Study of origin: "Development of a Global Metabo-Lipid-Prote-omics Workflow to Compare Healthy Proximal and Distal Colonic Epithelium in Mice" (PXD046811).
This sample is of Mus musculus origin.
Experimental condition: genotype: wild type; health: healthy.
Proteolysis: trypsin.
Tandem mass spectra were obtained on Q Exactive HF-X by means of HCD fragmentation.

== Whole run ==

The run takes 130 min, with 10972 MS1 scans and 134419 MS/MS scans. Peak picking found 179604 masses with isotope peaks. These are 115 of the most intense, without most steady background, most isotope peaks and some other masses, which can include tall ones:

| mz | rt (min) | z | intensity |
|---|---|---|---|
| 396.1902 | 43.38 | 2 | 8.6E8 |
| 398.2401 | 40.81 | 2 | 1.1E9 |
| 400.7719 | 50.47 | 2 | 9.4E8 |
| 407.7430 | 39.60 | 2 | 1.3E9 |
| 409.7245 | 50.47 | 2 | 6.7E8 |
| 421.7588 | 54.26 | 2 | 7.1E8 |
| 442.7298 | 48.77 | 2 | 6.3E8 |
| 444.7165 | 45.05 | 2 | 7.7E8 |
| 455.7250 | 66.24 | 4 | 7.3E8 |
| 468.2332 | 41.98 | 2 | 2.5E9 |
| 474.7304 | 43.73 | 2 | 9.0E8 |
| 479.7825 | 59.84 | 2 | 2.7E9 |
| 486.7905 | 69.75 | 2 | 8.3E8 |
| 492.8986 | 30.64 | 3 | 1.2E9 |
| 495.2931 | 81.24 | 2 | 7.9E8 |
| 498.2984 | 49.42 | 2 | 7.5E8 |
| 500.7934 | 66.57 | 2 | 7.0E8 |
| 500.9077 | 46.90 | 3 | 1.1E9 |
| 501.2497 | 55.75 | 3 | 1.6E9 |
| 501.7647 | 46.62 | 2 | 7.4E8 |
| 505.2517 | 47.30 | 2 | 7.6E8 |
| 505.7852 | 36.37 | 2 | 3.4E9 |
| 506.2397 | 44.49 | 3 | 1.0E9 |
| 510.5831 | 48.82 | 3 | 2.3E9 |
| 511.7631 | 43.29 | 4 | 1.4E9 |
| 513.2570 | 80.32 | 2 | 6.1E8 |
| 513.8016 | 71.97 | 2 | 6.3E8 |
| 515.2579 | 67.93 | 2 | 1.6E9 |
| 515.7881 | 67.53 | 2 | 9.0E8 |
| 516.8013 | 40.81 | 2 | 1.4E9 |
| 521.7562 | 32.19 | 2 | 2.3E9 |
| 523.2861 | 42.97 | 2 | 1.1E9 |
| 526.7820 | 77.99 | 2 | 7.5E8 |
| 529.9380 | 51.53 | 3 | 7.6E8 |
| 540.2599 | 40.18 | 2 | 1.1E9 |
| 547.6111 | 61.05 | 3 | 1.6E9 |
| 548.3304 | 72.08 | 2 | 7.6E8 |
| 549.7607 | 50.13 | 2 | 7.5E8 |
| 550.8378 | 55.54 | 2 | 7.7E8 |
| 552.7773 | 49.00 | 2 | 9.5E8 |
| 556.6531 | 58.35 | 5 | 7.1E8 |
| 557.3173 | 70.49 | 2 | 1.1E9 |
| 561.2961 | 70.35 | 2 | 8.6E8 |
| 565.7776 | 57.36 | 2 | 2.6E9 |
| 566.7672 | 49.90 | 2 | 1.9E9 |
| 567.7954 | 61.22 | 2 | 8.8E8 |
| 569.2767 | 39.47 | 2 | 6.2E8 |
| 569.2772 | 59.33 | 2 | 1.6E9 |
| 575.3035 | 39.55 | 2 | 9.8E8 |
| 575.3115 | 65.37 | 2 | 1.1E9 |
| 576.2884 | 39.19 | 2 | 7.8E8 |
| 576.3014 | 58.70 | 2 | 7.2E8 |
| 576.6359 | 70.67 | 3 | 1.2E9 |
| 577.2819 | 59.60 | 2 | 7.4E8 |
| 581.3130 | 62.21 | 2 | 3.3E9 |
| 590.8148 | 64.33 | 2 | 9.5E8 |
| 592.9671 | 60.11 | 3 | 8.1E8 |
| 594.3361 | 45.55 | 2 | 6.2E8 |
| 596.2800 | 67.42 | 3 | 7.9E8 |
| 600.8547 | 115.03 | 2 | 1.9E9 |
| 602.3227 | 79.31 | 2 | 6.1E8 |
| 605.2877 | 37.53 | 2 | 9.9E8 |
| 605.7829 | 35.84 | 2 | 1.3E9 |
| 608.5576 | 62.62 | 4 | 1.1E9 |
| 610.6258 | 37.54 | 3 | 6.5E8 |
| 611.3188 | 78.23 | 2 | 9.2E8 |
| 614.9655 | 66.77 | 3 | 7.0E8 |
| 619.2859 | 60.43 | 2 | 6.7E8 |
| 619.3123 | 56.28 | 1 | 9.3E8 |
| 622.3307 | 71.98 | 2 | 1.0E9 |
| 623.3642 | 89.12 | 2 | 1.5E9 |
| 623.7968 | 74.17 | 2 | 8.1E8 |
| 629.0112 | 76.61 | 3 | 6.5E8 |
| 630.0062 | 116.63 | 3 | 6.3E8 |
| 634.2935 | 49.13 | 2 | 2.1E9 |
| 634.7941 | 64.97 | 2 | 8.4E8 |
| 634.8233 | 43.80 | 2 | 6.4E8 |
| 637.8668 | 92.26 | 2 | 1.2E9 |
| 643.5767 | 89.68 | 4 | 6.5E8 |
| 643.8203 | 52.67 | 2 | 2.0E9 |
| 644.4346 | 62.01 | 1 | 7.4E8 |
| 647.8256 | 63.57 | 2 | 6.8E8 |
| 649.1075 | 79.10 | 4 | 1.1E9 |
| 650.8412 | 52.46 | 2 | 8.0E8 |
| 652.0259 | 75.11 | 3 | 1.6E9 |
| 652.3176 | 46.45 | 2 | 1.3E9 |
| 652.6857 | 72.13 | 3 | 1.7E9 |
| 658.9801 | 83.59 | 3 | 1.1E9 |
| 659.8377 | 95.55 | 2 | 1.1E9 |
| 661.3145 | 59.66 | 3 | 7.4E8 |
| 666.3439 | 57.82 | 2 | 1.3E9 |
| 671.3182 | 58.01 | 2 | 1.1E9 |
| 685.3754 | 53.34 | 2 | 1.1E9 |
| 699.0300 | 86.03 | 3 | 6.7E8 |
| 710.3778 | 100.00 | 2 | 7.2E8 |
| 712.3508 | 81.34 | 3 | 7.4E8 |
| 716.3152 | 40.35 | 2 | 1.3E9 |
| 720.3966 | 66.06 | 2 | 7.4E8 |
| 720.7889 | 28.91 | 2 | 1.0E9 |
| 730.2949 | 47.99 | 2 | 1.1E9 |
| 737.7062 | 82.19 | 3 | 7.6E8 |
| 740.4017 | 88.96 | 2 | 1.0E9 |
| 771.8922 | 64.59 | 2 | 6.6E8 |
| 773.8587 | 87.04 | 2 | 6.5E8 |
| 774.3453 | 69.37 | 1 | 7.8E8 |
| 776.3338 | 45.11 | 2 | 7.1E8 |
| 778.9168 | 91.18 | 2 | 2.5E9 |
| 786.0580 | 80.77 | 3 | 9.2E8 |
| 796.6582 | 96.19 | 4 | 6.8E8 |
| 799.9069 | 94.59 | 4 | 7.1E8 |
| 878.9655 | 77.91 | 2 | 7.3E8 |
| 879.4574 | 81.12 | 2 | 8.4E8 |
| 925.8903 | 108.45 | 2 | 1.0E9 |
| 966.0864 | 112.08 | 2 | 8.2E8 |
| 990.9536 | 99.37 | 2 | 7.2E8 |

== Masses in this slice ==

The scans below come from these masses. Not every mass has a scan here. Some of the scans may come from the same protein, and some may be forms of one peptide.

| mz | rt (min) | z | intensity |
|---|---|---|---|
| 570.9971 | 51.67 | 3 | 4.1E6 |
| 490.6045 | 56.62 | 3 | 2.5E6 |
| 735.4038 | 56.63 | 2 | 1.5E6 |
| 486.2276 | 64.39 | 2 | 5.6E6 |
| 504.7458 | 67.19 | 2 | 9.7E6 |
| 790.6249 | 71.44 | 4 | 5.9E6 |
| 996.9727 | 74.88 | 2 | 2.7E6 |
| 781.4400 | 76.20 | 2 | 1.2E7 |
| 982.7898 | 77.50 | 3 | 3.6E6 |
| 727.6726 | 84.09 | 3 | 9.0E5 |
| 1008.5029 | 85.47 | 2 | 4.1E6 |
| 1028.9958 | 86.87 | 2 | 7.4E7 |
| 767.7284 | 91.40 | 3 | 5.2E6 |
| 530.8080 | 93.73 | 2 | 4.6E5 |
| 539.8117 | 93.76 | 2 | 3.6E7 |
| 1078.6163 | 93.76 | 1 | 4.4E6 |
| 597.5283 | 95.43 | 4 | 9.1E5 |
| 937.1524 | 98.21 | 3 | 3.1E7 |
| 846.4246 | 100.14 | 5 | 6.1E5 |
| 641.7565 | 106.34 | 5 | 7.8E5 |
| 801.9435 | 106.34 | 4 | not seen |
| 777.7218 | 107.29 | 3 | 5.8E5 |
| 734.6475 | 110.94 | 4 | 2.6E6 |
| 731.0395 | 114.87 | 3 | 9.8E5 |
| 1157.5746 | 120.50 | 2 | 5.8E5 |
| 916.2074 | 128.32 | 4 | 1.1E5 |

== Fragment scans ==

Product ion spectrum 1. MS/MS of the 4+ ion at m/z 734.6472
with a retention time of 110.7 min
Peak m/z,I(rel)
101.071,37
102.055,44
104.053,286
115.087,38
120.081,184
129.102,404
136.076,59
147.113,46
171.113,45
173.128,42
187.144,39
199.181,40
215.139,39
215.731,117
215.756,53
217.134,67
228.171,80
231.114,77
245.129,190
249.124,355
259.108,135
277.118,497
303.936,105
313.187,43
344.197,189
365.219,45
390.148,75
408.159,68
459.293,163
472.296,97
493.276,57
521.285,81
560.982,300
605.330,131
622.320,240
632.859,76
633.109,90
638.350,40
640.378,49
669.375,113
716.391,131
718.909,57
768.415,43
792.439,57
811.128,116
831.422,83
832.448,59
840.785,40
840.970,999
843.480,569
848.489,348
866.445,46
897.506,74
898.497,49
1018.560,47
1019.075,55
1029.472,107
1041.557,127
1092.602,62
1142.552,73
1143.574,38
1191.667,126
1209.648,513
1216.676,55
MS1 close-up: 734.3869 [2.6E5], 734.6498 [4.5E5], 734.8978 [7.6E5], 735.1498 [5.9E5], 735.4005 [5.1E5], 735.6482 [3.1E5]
Peak assignments: Imm-Q 101.071 | a1 102.055 | Imm-M 104.053 | Imm-F 120.081 | y1-H2O 129.102 | y1 147.113 | internal GL 171.113 | internal PF-CO 217.134 | internal VK 228.171 | internal PF 245.129 | a2 249.124 | b2-H2O 259.108 | b2 277.118 | internal PSK 313.187 | internal PFV 344.197 | internal PPGL 365.219 | b3-H2O 390.148 | b3 408.159 | y4 459.293 | internal PPGLQ 493.276 | y9²⁺ 521.285 | y15³⁺ 560.982 | y11²⁺ 605.330 | internal PPGLQE 622.320 | y23⁴⁺ 632.859 | y23⁴⁺ iso1 633.109 | internal PGLQEL 638.350 | internal PFVKPA 640.378 | y12²⁺ 669.375 | y6 716.391 | y13²⁺ 718.909 | y14²⁺ 792.439 | y22³⁺ 811.128 | y7 831.422 | y15²⁺ 840.970 | y23³⁺ 843.480 | y16²⁺ 897.506 | b9 1029.472 | y9 1041.557 | b10 1142.552 | y11 1209.648
Likeliest peptide: EFMPPGLQELIPFVKPAPIDQEPSKK (very strong)

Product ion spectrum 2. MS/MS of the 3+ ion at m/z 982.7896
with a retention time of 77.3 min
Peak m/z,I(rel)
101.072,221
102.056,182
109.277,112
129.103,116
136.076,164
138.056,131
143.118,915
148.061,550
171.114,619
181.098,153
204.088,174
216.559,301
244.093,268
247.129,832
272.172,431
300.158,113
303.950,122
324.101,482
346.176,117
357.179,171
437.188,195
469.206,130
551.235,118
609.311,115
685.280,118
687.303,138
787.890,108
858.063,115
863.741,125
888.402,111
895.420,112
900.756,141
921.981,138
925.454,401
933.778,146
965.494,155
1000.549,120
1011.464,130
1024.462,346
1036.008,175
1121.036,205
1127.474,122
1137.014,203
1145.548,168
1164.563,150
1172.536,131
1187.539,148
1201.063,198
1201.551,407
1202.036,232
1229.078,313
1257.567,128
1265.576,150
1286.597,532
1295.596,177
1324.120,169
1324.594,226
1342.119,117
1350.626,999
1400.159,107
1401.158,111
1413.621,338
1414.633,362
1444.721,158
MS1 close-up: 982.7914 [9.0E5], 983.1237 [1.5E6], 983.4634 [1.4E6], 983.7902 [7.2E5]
Peak assignments: Imm-Q 101.072 | Imm-E 102.056 | a2 143.118 | y1 148.061 | b2 171.114 | internal DQ 244.093 | y2 247.129 | b3 300.158 | b4 357.179 | y12²⁺ 687.303 | b8 925.454 | y18²⁺ 1011.464 | b20²⁺ 1121.036 | b21²⁺ 1164.563 | b22²⁺ 1229.078 | b23²⁺ 1286.597 | y22²⁺ 1295.596 | y23²⁺ 1324.120 | b24-NH3²⁺ 1342.119 | b24²⁺ 1350.626 | b25²⁺ 1400.159 | b13 1444.721
Likeliest peptide: GLEGPWERPPPLDEPQRDGNSEDQVE (strong)

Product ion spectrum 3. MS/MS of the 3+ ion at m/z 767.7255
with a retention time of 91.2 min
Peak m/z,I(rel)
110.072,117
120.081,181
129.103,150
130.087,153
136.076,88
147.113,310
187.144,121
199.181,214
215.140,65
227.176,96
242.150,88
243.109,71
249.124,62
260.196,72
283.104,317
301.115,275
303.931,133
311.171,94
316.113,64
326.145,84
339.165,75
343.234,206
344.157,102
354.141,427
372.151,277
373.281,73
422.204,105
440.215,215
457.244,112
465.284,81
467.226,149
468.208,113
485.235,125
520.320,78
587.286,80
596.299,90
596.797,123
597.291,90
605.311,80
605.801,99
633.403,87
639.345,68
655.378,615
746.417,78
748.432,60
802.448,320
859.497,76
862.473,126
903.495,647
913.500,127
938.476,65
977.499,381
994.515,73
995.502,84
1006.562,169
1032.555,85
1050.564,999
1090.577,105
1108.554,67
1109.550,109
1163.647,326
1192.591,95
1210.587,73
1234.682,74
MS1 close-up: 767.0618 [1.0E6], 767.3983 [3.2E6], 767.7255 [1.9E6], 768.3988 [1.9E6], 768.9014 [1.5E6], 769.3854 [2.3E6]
Peak assignments: Imm-F 120.081 | y1-H2O 129.103 | y1-NH3 130.087 | y1 147.113 | y10-H2O²⁺ 596.299 | y10-NH3²⁺ 596.797 | y10²⁺ 605.311 | b9 938.476 | b10-H2O 977.499 | y8 994.515 | b10 995.502 | y10-NH3 1192.591
Likeliest peptide: ANRGATRPNGPNTGNKIC(+57.02)QFK (strong)
Probably mixed in: IITHPNFNGNTLDNDIM(+15.99)LIK (3+), giving b2 227.176 | y2 260.196 | y3 373.281 | b4 465.284 | y4 520.320 | y5 633.403 | y6 748.432 | y7 862.473 | y9 1090.577 | b10 1108.554

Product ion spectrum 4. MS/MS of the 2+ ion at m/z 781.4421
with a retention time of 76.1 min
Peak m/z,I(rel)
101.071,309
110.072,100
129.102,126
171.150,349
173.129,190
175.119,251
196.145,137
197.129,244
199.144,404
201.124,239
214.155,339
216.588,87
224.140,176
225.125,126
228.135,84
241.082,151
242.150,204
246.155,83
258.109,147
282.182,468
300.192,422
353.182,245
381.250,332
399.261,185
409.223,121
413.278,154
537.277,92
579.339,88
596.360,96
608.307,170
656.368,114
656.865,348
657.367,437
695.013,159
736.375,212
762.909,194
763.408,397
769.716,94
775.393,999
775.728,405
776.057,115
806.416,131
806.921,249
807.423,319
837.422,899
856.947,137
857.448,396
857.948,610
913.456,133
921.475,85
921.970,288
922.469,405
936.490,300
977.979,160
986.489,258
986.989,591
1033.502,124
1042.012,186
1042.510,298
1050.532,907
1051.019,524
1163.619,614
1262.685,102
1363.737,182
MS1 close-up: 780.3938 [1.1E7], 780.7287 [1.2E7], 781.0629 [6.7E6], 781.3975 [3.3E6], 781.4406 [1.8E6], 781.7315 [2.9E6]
Peak assignments: Imm-Q 101.071 | a2 171.150 | y1 175.119 | b2 199.144 | y2 246.155 | b3-H2O 282.182 | b3 300.192 | b4-H2O 381.250 | b4 399.261 | y3 409.223 | internal VTVL 413.278 | y4 537.277 | y6 736.375 | y7 837.422 | y8 936.490 | y9-NH3 1033.502 | y9 1050.532 | y10 1163.619 | y11 1262.685 | y12 1363.737
Likeliest peptide: VVTVLNVTQAQYAR (very strong)

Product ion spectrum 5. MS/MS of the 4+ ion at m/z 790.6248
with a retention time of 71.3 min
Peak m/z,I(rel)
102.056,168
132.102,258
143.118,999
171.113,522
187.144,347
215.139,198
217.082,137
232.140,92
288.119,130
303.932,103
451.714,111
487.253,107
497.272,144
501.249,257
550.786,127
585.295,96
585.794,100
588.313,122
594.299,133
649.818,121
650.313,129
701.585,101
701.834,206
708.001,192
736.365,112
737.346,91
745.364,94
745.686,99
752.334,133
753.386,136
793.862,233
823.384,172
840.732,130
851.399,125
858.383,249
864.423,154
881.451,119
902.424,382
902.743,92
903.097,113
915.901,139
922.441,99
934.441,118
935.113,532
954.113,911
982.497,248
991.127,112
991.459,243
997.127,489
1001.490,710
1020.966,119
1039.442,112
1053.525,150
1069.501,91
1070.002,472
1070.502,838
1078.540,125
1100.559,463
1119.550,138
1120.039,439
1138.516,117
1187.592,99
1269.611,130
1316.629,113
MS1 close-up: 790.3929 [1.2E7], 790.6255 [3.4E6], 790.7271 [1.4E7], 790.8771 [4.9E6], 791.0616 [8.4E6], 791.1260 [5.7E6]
Peak assignments: Imm-E 102.056 | a2 143.118 | b2 171.113 | y2 232.140 | y5 588.313 | y20³⁺ 745.686 | y14²⁺ 793.862 | y22³⁺ 840.732 | y15²⁺ 858.383 | y23³⁺ 902.743 | y16²⁺ 915.901 | y24³⁺ 935.113 | y25³⁺ 954.113 | y26³⁺ 997.127 | y18²⁺ 1020.966 | y19²⁺ 1069.501 | b10 1119.550
Likeliest peptide: GLEGPWERPPPLDEPQRDGNSEDQVEGR (strong)
Probably mixed in: TIETRDGEVVSEATQQQHEVL (3+), giving y1 132.102 | b2 215.139 | y4 497.272 | y6 753.386 | y7 881.451 | b8 902.424 | y8 982.497 | b9 1001.490 | b10 1100.559 | b11 1187.592 | y11 1269.611 | b12 1316.629

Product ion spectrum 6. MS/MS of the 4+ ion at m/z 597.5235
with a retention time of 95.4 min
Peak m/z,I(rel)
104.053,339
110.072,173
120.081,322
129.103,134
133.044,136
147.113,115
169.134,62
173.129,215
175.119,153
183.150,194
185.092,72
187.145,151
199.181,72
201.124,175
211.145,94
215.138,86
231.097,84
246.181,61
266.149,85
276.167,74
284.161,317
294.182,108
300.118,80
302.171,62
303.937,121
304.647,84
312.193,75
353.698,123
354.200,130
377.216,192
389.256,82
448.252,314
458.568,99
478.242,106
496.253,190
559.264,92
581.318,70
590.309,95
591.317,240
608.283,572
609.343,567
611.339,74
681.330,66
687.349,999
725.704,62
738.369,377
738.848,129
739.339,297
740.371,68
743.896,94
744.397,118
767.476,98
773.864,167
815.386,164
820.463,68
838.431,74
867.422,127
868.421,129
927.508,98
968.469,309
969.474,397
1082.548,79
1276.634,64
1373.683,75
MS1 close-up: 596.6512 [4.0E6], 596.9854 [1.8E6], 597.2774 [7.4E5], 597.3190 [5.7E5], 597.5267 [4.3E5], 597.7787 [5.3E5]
Peak assignments: Imm-M 104.053 | Imm-H 110.072 | Imm-F 120.081 | Imm-C(cam) 133.044 | y1 175.119 | y2 276.167 | y5²⁺ 304.647 | y3 377.216 | y4 448.252 | b9²⁺ 559.264 | y5 608.283 | b11²⁺ 681.330 | b12²⁺ 738.848
Likeliest peptide: MMDKVEFVHMLN(+0.98)ATMC(+57.02)ATTR (moderate); else MMDKVEFVHMLNATMC(+57.02)ATTR via the M+1 peak (very weak)
Deamidation and a 13C precursor both add about 1 Da.

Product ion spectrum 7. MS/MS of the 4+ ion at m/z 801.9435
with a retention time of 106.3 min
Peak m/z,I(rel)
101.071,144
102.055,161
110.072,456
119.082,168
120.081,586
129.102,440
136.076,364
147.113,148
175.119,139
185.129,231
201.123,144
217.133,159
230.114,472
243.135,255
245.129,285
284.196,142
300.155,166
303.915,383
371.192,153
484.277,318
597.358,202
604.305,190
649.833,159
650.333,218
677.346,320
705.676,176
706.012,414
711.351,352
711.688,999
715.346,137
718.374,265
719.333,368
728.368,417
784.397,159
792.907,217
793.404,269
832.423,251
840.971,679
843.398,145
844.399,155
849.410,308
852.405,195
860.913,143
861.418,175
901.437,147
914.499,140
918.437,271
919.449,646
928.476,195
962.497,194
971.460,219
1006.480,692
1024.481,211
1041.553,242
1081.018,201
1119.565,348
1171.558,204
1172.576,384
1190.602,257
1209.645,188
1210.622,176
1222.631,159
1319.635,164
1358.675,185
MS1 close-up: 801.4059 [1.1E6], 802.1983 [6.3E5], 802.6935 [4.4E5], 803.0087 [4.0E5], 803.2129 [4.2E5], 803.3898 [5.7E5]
Against scan 1, the neutral mass is about 269.19 Da heavier. Recurring here: scan 1's y1, y11 and y15²⁺. Moved by the same mass: that scan's b3 to 677.346 (b5 here).
Peak assignments: Imm-Q 101.071 | Imm-E 102.055 | Imm-F 120.081 | y1-H2O 129.102 | y1 147.113 | b11²⁺ 649.833 | b11²⁺ iso1 650.333 | b5 677.346 | y15²⁺ 840.971 | b8 928.476 | b9 1041.553 | y11 1209.645
Likeliest peptide: LREFMPPGLQELIPFVKPAPIDQEPSKK (strong)

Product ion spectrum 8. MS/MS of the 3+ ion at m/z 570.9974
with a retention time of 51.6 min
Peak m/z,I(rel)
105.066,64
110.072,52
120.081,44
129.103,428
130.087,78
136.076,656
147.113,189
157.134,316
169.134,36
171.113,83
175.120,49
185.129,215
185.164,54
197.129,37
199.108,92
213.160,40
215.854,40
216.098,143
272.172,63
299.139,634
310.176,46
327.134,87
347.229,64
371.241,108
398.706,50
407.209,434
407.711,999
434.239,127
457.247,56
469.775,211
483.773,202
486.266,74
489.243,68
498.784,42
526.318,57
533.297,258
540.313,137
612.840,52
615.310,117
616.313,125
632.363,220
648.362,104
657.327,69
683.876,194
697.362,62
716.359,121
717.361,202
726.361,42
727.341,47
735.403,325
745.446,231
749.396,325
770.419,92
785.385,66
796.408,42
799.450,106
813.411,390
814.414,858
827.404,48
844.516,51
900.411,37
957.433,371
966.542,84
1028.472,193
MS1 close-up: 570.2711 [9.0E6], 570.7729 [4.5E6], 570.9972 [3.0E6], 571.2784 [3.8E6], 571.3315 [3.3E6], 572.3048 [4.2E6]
Peak assignments: y1-H2O 129.103 | y1-NH3 130.087 | y1 147.113 | y3 347.229 | b8²⁺ 434.239 | b9²⁺ 483.773 | y5 533.297 | b10²⁺ 540.313 | y6 632.363 | y14²⁺ 735.403 | y7 745.446 | b7 770.419 | y15²⁺ 799.450 | y8 844.516 | b9 966.542
Likeliest peptide: LKGREEGPVLVADTVK (very strong)
Probably mixed in: YYPTEDVPR (2+), giving y1 175.120 | y2 272.172 | b2 327.134 | y3 371.241 | y4 486.266 | y5 615.310 | y6 716.359 | y7 813.411

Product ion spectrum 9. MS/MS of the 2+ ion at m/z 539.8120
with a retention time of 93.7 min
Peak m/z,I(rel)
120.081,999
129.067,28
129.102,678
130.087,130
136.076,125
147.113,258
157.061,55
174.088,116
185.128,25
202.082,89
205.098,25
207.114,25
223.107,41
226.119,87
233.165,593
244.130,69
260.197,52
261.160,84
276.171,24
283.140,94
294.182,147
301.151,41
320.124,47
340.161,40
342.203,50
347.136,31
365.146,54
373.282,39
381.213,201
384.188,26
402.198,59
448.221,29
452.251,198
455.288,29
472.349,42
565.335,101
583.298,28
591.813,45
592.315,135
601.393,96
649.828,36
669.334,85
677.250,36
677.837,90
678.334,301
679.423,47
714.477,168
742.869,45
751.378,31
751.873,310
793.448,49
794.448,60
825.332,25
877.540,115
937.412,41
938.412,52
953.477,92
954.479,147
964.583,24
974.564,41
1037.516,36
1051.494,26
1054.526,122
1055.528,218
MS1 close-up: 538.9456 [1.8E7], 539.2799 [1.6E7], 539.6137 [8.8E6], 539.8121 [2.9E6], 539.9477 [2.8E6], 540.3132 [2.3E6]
Peak assignments: y1-H2O 129.102 | y1-NH3 130.087 | Imm-Y 136.076 | y1 147.113 | a2 174.088 | b2 202.082 | y2 260.197 | b3-H2O 347.136 | b3 365.146 | y3 373.282 | y4 472.349 | y5 601.393 | y6 714.477 | y7 877.540
Likeliest peptide: NSYLEVLLK (very strong)
Probably mixed in: LFGDKTC(+57.02)DLLASFK (3+), giving b2 261.160 | y2 294.182 | y3 381.213 | y4 452.251 | y5 565.335 | y7 793.448 | b8 937.412 | y8 953.477 | y9 1054.526

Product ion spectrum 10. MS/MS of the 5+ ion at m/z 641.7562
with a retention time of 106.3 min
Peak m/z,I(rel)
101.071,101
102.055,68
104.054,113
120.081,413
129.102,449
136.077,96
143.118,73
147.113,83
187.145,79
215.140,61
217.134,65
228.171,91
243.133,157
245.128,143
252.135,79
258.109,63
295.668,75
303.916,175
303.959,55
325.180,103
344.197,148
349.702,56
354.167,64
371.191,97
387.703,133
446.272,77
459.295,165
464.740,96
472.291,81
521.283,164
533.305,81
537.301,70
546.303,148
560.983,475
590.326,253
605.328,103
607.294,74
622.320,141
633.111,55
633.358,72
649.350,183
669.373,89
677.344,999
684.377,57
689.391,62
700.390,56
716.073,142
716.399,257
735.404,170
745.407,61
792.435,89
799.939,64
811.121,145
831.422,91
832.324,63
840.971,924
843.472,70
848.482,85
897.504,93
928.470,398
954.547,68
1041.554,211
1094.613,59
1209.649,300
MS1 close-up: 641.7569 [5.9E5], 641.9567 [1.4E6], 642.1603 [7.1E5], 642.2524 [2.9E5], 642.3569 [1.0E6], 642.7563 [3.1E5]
Same neutral mass as scan 7, in a different charge state and at about the same time. Recurring here: scan 7's b5, b8, b9, y1, y11 and y15²⁺.
Peak assignments: Imm-Q 101.071 | Imm-E 102.055 | Imm-M 104.054 | Imm-F 120.081 | y1-H2O 129.102 | y1 147.113 | internal EL-CO 215.140 | internal PF-CO 217.134 | internal VK 228.171 | internal EL 243.133 | internal PF 245.128 | internal PPG 252.135 | internal QE 258.109 | internal PFV 344.197 | internal LQE 371.191 | b6²⁺ 387.703 | y4 459.295 | b8²⁺ 464.740 | internal PFVK 472.291 | b9²⁺ 521.283 | b4 546.303 | y15³⁺ 560.983 | y11²⁺ 605.328 | internal PPGLQE 622.320 | a5 649.350 | y12²⁺ 669.373 | b5 677.344 | y6 716.399 | y14²⁺ 792.435 | y22³⁺ 811.121 | y7 831.422 | y15²⁺ 840.971 | y23³⁺ 843.472 | y16²⁺ 897.504 | b8 928.470 | b9 1041.554 | y11 1209.649
Likeliest peptide: LREFMPPGLQELIPFVKPAPIDQEPSKK (very strong)

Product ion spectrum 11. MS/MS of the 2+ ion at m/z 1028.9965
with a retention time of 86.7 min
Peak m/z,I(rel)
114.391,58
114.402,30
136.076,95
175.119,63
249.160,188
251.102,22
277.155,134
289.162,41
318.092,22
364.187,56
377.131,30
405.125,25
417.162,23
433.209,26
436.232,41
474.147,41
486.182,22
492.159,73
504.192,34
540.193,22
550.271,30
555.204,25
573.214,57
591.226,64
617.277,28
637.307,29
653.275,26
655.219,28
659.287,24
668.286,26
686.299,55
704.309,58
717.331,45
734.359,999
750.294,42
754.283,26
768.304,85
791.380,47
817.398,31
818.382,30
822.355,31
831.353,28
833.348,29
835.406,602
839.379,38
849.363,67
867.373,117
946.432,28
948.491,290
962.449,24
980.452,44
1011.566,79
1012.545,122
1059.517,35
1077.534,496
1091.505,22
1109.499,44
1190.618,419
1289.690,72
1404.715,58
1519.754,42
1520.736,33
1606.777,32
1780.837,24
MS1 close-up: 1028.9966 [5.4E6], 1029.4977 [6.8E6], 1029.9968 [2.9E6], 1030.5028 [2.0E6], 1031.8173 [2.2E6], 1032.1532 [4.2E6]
Peak assignments: Imm-Y 136.076 | y1 175.119 | a2 249.160 | internal YS 251.102 | b2 277.155 | y2 289.162 | internal SDD 318.092 | b3 364.187 | internal SSSD 377.131 | internal SSDD 405.125 | internal SDDV 417.162 | b4-H2O 433.209 | y3 436.232 | y4 550.271 | y5 637.307 | b6 653.275 | y6-NH3 717.331 | y6 734.359 | b7-H2O 750.294 | b7 768.304 | y7-H2O 817.398 | y7-NH3 818.382 | y7 835.406 | a8 839.379 | b8-H2O 849.363 | b8 867.373 | y8 948.491 | b9-H2O 962.449 | b9 980.452 | y9-H2O 1059.517 | y9 1077.534 | b10 1109.499 | y10 1190.618 | y11 1289.690 | y12 1404.715 | y14 1606.777 | y16 1780.837
Likeliest peptide: LYSSSDDVIELTPSNFNR (very strong)

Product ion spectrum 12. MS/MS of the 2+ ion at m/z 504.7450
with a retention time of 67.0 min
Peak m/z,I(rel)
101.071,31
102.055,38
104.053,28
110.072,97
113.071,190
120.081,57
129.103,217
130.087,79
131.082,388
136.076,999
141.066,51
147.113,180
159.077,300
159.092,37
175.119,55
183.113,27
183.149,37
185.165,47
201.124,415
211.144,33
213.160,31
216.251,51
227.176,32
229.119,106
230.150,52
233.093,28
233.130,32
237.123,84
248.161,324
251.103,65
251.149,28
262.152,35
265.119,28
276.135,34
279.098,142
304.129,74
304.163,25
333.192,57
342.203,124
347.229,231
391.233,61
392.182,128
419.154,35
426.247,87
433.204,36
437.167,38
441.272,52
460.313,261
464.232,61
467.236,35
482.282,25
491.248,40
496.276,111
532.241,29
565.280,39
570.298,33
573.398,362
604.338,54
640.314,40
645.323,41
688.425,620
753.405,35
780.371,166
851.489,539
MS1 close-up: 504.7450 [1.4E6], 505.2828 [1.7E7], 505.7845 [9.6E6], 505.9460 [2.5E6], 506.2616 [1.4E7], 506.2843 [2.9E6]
Peak assignments: Imm-Q 101.071 | Imm-M 104.053 | y1-H2O 129.103 | y1-NH3 130.087 | y1 147.113 | Imm-W 159.092 | a2 201.124 | b2 229.119 | y2 333.192 | y3 464.232 | y4 565.280 | y6 780.371
Likeliest peptide: DLSQTMWK (strong)
Probably mixed in: GTYDILVTK (2+), giving b2 159.077 | y2 248.161 | y3 347.229 | b4 437.167 | y4 460.313 | y5 573.398 | y6 688.425 | y7 851.489

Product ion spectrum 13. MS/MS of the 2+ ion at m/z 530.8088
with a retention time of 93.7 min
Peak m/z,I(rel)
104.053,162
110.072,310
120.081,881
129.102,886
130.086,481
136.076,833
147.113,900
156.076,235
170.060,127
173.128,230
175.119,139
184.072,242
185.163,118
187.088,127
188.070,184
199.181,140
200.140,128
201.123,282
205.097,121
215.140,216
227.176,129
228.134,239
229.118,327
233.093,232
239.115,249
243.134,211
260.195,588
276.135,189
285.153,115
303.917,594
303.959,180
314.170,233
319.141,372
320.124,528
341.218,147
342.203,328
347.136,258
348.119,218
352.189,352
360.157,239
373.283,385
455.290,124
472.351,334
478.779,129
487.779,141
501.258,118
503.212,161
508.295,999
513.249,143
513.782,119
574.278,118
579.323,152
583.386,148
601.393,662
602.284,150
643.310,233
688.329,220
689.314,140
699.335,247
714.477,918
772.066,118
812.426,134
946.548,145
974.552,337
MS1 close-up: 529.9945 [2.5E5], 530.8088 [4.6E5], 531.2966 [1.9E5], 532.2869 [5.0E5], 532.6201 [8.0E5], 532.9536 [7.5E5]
Relative to scan 9, this peptide measures about 18.01 Da lighter. The peaks in common include that scan's y1, y2, y3, y4, y5 and y6. Shifted by that mass: that scan's b2 to 184.072, b3 to 347.136.
Peak assignments: y1-H2O 129.102 | y1-NH3 130.086 | Imm-Y 136.076 | y1 147.113 | a2 156.076 | b2 184.072 | y2 260.195 | a3 319.141 | internal LEV 342.203 | b3 347.136 | y3 373.283 | internal LEVL 455.290 | y4 472.351 | y5-H2O 583.386 | y5 601.393 | b6 688.329 | y6 714.477
Likeliest peptide: NS(-18.01)YLEVLLK (strong)

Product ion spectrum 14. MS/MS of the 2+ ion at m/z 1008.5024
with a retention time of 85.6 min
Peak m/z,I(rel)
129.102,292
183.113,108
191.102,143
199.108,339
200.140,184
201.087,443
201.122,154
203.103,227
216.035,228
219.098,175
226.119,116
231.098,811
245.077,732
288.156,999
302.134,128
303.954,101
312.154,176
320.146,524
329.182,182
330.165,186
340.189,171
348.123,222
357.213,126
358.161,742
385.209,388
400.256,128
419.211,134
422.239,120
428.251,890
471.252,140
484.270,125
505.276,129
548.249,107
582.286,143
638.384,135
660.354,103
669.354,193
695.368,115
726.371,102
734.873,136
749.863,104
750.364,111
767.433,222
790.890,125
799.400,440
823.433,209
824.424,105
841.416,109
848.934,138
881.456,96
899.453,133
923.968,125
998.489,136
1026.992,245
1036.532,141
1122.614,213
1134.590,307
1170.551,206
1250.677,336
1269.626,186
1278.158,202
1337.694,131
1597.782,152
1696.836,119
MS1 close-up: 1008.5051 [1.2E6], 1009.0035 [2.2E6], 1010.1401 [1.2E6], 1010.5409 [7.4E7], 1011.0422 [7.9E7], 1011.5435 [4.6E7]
Peak assignments: b2-NH3 183.113 | b2 200.140 | y2-H2O 201.087 | y2 219.098 | y3-H2O 302.134 | b3-NH3 312.154 | y3 320.146 | b3 329.182 | internal EVT 330.165 | internal PLE 340.189 | internal SME 348.123 | internal KEV 357.213 | a4 400.256 | y4 419.211 | b4 428.251 | b9²⁺ 505.276 | y5 548.249 | internal PLENQ 582.286 | b6 638.384 | b12-H2O²⁺ 660.354 | b12²⁺ 669.354 | internal PLENQL 695.368 | b13-NH3²⁺ 726.371 | b13²⁺ 734.873 | b7 767.433 | b14-NH3²⁺ 790.890 | b14²⁺ 799.400 | b15²⁺ 848.934 | b8 881.456 | b16²⁺ 899.453 | b10 1122.614 | b11 1250.677 | b12 1337.694 | b14 1597.782 | b15 1696.836
Likeliest peptide: AKEVPLENQLQSMEVTEA (very strong)

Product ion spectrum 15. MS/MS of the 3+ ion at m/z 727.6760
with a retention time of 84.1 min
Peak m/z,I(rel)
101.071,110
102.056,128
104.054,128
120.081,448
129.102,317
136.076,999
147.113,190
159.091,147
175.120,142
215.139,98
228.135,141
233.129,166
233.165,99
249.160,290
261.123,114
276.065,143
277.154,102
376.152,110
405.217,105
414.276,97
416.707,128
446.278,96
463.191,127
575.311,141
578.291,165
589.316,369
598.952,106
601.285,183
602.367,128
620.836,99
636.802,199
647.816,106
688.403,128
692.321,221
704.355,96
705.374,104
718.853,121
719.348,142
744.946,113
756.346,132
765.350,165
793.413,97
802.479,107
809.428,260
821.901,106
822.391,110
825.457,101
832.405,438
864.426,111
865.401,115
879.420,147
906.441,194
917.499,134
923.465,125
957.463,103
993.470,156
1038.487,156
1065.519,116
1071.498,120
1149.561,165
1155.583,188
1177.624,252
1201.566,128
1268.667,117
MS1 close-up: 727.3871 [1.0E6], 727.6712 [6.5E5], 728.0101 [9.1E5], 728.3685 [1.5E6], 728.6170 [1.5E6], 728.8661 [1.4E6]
Peak assignments: Imm-E 102.056 | Imm-M 104.054 | Imm-F 120.081 | y1-H2O 129.102 | Imm-Y 136.076 | y1 147.113 | y8²⁺ 416.707 | b10-NH3²⁺ 601.285 | b13-H2O²⁺ 765.350 | y8 832.405 | b9 1071.498
Likeliest peptide: KTGSYIYEEFMPTDGTDVK (weak)

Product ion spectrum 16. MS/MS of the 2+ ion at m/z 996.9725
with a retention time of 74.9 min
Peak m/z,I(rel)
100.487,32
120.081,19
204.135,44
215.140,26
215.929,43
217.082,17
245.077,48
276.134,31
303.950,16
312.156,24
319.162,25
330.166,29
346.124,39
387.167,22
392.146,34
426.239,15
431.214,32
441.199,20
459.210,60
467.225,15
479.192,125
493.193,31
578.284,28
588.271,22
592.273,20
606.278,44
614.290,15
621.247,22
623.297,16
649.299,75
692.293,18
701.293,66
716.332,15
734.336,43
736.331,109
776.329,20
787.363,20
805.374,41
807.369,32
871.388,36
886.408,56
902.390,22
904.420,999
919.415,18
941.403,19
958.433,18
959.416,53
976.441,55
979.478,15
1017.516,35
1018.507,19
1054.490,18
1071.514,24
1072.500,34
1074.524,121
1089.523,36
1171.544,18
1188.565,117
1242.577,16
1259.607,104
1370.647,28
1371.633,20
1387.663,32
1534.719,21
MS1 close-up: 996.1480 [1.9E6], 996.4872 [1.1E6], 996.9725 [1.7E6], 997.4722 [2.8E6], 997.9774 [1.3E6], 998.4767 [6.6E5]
Peak assignments: Imm-F 120.081 | y2 204.135 | b2 215.140 | internal TD 217.082 | internal DE 245.077 | internal FQ 276.134 | b3-H2O 312.156 | y3 319.162 | b3 330.166 | internal TDE 346.124 | internal DEF 392.146 | internal PASGI 426.239 | a4 431.214 | b4-H2O 441.199 | b4 459.210 | y4 479.192 | internal TDEF 493.193 | a5 578.284 | b5-H2O 588.271 | y5 592.273 | b5 606.278 | y6 649.299 | b6-H2O 716.332 | b6 734.336 | y7 736.331 | b7-H2O 787.363 | b7 805.374 | y8 807.369 | y9-H2O 886.408 | b8-NH3 902.390 | y9 904.420 | b8 919.415 | b9-H2O 958.433 | b9-NH3 959.416 | b9 976.441 | y10 1017.516 | b10-H2O 1071.514 | b10-NH3 1072.500 | y11 1074.524 | b10 1089.523 | y12-NH3 1171.544 | y12 1188.565 | y13-NH3 1242.577 | y13 1259.607 | y14-NH3 1370.647 | y14 1387.663 | y15 1534.719
Likeliest peptide: LTDEFQANGIPASGIC(+57.02)DGK (very strong)

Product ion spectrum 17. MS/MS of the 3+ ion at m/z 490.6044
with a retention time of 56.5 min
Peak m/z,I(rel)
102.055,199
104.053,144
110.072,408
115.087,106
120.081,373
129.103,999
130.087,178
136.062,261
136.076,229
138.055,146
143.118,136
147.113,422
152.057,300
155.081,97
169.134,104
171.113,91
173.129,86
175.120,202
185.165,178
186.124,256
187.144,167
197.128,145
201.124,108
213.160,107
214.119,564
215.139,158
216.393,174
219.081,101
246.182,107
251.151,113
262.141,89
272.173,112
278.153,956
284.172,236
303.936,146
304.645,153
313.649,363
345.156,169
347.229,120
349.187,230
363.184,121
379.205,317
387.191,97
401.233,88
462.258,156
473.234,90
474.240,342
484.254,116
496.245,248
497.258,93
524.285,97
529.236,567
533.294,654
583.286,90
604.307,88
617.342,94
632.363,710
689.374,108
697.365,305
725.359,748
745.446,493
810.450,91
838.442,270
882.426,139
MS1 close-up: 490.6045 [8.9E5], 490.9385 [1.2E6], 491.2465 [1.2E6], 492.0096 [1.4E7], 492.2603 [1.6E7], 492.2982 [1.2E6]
Against scan 8, this peptide measures about 241.18 Da lighter. Recurring here: scan 8's y1, y3, y5, y6 and y7. Shifted by that mass, divided by the ion's charge: that scan's b7 to 529.236 (b5 here), b8²⁺ to 313.649 (b6²⁺ here), b9 to 725.359 (b7 here), b9²⁺ to 363.184 (b7²⁺ here).
Peak assignments: Imm-E 102.055 | y1-H2O 129.103 | y1-NH3 130.087 | y1 147.113 | y2 246.182 | b6-H2O²⁺ 304.645 | b6²⁺ 313.649 | y3 347.229 | b7²⁺ 363.184 | internal VADT 387.191 | y4 462.258 | b5 529.236 | y5 533.294 | b12-NH3²⁺ 604.307 | y6 632.363 | a7 697.365 | b7 725.359 | y7 745.446 | a8 810.450 | b8 838.442
Likeliest peptide: GREEGPVLVADTVK (very strong)

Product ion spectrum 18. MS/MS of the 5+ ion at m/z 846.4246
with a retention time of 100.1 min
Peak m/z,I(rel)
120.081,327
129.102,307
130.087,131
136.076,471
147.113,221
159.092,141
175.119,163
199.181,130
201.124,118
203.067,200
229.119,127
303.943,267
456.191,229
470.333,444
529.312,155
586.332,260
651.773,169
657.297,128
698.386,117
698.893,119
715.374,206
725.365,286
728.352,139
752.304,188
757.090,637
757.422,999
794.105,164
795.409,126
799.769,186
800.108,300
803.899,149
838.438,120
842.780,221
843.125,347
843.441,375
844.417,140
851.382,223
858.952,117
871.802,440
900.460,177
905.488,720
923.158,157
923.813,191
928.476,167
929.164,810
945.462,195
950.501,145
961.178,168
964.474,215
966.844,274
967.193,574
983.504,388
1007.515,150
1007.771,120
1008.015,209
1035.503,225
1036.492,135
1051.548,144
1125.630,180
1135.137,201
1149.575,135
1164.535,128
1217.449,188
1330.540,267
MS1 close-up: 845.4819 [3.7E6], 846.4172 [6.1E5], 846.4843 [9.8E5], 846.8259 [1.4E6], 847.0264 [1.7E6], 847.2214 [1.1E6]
Peak assignments: y1-H2O 129.102 | y1-NH3 130.087 | Imm-Y 136.076 | y1 147.113 | Imm-W 159.092 | b2 203.067 | y4 470.333 | y11²⁺ 698.386 | y11²⁺ iso1 698.893 | y19³⁺ 757.090 | y19³⁺ iso1 757.422 | y20³⁺ 799.769 | y20³⁺ iso1 800.108 | y21³⁺ 842.780 | y22³⁺ 871.802 | y23³⁺ 905.488 | y24³⁺ 929.164 | y15-NH3²⁺ 950.501 | y25³⁺ 966.844 | y19²⁺ 1135.137 | b10 1217.449 | b11 1330.540
Likeliest peptide: SDDNSYDEKYLIATSEQPIAALHRDEWLRPEDLPIK (strong)

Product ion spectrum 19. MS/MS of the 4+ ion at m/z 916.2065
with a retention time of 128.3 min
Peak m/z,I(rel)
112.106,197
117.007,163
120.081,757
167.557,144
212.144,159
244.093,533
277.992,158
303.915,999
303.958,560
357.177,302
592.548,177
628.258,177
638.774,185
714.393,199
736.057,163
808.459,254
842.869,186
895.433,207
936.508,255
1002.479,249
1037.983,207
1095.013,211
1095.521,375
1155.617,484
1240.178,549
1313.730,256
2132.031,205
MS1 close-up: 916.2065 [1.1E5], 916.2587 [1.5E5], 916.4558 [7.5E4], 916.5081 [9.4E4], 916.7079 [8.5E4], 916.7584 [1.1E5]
Peak assignments: Imm-F 120.081 | b2 244.093 | b3 357.177 | y12²⁺ 714.393 | y15²⁺ 895.433 | y17²⁺ 1002.479 | y18²⁺ 1037.983 | y19²⁺ 1095.013 | y19²⁺ iso1 1095.521
Likeliest peptide: DQILAGAPEAFFVLNADVC(+57.02)SDFPLSAMLEAHRR via the M+1 peak (weak)

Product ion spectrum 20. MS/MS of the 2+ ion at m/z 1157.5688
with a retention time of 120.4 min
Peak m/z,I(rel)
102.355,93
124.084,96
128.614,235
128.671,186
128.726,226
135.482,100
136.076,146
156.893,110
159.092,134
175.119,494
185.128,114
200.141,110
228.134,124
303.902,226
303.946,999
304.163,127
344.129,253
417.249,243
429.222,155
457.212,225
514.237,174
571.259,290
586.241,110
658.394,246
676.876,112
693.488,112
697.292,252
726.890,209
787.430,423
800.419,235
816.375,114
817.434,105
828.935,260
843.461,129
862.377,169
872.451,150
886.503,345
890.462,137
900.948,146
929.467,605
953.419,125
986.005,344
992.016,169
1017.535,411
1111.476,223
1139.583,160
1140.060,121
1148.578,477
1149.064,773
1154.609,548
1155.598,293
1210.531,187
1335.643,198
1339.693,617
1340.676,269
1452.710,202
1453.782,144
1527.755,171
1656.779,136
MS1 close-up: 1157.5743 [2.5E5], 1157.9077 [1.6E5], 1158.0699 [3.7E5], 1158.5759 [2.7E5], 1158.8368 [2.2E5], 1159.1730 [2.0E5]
Peak assignments: y1 175.119 | internal IGG 228.134 | y2 304.163 | b3 344.129 | y3 417.249 | a4 429.222 | b4 457.212 | b5 514.237 | b6 571.259 | y5 658.394 | b8-H2O 697.292 | y12²⁺ 726.890 | y6 787.430 | y13²⁺ 800.419 | y14²⁺ 828.935 | b9 862.377 | y15²⁺ 872.451 | y7 886.503 | y16²⁺ 900.948 | y17²⁺ 929.467 | y18²⁺ 986.005 | y8 1017.535 | precursor-H2O²⁺ 1148.578 | precursor-NH3²⁺ 1149.064 | y9 1154.609 | y11 1339.693 | b16 1656.779
Likeliest peptide: C(+39.99)TVIGGSGFLGQHMVEQLLER (moderate)

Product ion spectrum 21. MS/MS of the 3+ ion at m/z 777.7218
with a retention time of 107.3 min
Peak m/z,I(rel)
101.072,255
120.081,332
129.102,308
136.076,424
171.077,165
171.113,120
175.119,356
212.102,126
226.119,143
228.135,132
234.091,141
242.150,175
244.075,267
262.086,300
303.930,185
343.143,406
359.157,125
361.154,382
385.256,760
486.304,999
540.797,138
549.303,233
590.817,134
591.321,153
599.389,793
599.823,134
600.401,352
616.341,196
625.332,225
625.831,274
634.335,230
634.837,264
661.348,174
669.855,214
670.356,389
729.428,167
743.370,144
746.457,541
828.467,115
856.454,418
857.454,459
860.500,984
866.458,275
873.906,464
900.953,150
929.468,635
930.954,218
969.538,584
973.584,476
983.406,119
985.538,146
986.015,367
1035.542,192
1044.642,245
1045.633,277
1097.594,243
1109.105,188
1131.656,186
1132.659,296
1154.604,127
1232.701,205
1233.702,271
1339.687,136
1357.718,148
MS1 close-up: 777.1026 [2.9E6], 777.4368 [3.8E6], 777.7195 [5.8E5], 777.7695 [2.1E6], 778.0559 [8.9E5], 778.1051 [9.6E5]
Peak assignments: Imm-Q 101.072 | Imm-F 120.081 | y1 175.119 | internal IGG 228.135 | a2 234.091 | b2-H2O 244.075 | b2 262.086 | b3-H2O 343.143 | b3 361.154 | y11-H2O²⁺ 661.348 | y11²⁺ 670.356 | y16²⁺ 900.953 | y17²⁺ 929.468 | y18²⁺ 986.015 | y19²⁺ 1035.542 | y9 1154.604 | y11 1339.687
Likeliest peptide: C(+57.02)TVIGGSGFLGQHMVEQLLER (strong)
Probably mixed in: IGTADRELIQTSALNFLTPLR (3+), giving b2 171.113 | y3 385.256 | y4 486.304 | y5 599.389 | b7 743.370 | y6 746.457 | b8 856.454 | y7 860.500 | b9 969.538 | y8 973.584 | b10 1097.594 | y10 1131.656 | y11 1232.701

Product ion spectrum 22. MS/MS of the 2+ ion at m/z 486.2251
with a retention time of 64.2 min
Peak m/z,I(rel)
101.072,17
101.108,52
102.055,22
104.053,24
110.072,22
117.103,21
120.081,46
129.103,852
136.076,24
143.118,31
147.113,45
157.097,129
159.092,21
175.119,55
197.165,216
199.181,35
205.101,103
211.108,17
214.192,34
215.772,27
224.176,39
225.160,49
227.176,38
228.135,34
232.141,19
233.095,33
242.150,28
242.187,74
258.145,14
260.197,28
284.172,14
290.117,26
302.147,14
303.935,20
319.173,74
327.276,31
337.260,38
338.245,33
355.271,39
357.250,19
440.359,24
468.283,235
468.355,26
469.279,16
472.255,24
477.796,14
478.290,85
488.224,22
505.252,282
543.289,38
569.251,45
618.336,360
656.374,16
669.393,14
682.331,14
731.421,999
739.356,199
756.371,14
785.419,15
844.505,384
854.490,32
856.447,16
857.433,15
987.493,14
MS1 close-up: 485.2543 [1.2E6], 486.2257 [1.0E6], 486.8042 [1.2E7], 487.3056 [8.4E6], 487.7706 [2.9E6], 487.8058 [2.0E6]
Peak assignments: Imm-M 104.053 | Imm-F 120.081 | y1 175.119 | a2 205.101 | b2 233.095 | b3 290.117 | y4 569.251 | y5 682.331 | y6 739.356
Likeliest peptide: TMGLSC(+57.02)FR (strong)
Probably mixed in: VQLQMAELATSHK (3+), giving y1 147.113 | b2 228.135 | y2 284.172 | b4 469.279 | y4 472.255 | y5 543.289 | y6 656.374 | y7 785.419 | y8 856.447 | y9 987.493

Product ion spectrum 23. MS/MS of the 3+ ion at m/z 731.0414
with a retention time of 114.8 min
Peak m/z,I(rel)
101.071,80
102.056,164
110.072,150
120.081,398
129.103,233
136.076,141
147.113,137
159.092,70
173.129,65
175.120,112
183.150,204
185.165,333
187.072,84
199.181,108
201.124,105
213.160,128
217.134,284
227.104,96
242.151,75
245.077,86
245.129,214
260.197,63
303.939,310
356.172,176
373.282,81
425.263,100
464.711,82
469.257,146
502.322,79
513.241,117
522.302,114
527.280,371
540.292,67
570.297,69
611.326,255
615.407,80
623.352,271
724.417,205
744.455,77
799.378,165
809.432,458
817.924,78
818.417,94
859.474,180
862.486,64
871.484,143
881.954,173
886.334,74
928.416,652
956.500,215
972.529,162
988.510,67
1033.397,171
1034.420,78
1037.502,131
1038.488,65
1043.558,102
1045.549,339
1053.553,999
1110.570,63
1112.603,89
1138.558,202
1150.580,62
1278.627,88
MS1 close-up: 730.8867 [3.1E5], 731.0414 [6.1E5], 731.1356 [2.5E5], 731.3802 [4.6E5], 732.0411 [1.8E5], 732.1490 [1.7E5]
Peak assignments: Imm-E 102.056 | Imm-H 110.072 | Imm-F 120.081 | Imm-W 159.092 | internal LS-CO 173.129 | y1 175.120 | internal LS 201.124 | internal EP 227.104 | internal DE 245.077 | y2-NH3 245.129 | b3 356.172 | b8²⁺ 464.711 | b4 469.257 | b9²⁺ 513.241 | y4 522.302 | y8²⁺ 527.280 | y5 623.352 | b7 799.378 | y6 809.432 | b8 928.416 | y7 956.500 | y8 1053.553 | b10 1138.558
Likeliest peptide: AFHITNDEPIPFWTFLSR (very strong)

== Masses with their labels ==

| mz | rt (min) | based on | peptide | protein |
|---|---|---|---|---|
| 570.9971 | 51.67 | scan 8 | LKGREEGPVLVADTVK | Myo1a |
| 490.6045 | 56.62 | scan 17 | GREEGPVLVADTVK | Myo1a |
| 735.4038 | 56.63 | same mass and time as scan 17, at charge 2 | GREEGPVLVADTVK | Myo1a |
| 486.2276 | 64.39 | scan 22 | TMGLSC(+57.02)FR | Myo1a |
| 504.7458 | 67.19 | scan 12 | DLSQTMWK | Myo1a |
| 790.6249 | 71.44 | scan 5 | GLEGPWERPPPLDEPQRDGNSEDQVEGR | Ppp1r1b |
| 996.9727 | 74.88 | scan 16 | LTDEFQANGIPASGIC(+57.02)DGK | Myo1a |
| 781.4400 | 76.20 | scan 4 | VVTVLNVTQAQYAR | Myo1a |
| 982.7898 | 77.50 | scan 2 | GLEGPWERPPPLDEPQRDGNSEDQVE | Ppp1r1b |
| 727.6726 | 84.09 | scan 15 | KTGSYIYEEFMPTDGTDVK (uncertain) | Ppip5k2 (or a close relative), if the peptide is right |
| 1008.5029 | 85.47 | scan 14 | AKEVPLENQLQSMEVTEA | Sars1 |
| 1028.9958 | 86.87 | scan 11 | LYSSSDDVIELTPSNFNR | Pdia6 |
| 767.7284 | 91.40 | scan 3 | ANRGATRPNGPNTGNKIC(+57.02)QFK | Rab5a |
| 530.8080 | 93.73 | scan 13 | NS(-18.01)YLEVLLK | Pdia6 |
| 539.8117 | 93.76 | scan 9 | NSYLEVLLK | Pdia6 |
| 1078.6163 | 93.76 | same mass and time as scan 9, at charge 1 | NSYLEVLLK | Pdia6 |
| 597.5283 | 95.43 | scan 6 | MMDKVEFVHMLN(+0.98)ATMC(+57.02)ATTR (uncertain) | Sars1 |
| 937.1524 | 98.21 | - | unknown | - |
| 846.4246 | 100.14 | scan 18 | SDDNSYDEKYLIATSEQPIAALHRDEWLRPEDLPIK | Sars1 |
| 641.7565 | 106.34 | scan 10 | LREFMPPGLQELIPFVKPAPIDQEPSKK | Sars1 |
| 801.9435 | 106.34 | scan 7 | LREFMPPGLQELIPFVKPAPIDQEPSKK | Sars1 |
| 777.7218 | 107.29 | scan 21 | C(+57.02)TVIGGSGFLGQHMVEQLLER | Nsdhl |
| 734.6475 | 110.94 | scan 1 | EFMPPGLQELIPFVKPAPIDQEPSKK | Sars1 |
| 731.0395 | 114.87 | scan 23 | AFHITNDEPIPFWTFLSR | Nsdhl |
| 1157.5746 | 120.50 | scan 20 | C(+39.99)TVIGGSGFLGQHMVEQLLER (uncertain) | Nsdhl, if the peptide is right |
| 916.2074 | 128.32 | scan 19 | DQILAGAPEAFFVLNADVC(+57.02)SDFPLSAMLEAHRR via the M+1 peak (uncertain) | Gmppa, if the peptide is right |

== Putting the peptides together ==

- Scans 1, 6, 7, 10, 14 and 18: 5 peptides of Serine--tRNA ligase, cytoplasmic (Sars1, P26638). These scans cover residues 258-293, 416-435, 456-483 and 495-512 of its 512 residues.
- Scans 2 and 5: 2 peptides of Protein phosphatase 1 regulatory subunit 1B (Ppp1r1b, Q60829). These scans cover residues 151-178 of its 194 residues.
- Scans 4, 8, 12, 16, 17 and 22: 6 peptides of Unconventional myosin-Ia (Myo1a, O88329). These scans cover residues 279-297, 329-342, 497-504, 530-537 and 885-900 of its 1043 residues.
- Scans 9, 11 and 13: 2 peptides of Protein disulfide-isomerase A6 (Pdia6, Q922R8). These scans cover residues 20-37 and 314-322 of its 440 residues.
- Scans 21 and 23: 2 peptides of Sterol-4-alpha-carboxylate 3-dehydrogenase, decarboxylating (Nsdhl, Q9R1J0). These scans cover residues 29-49 and 253-270 of its 362 residues. Scan 20 may belong here too.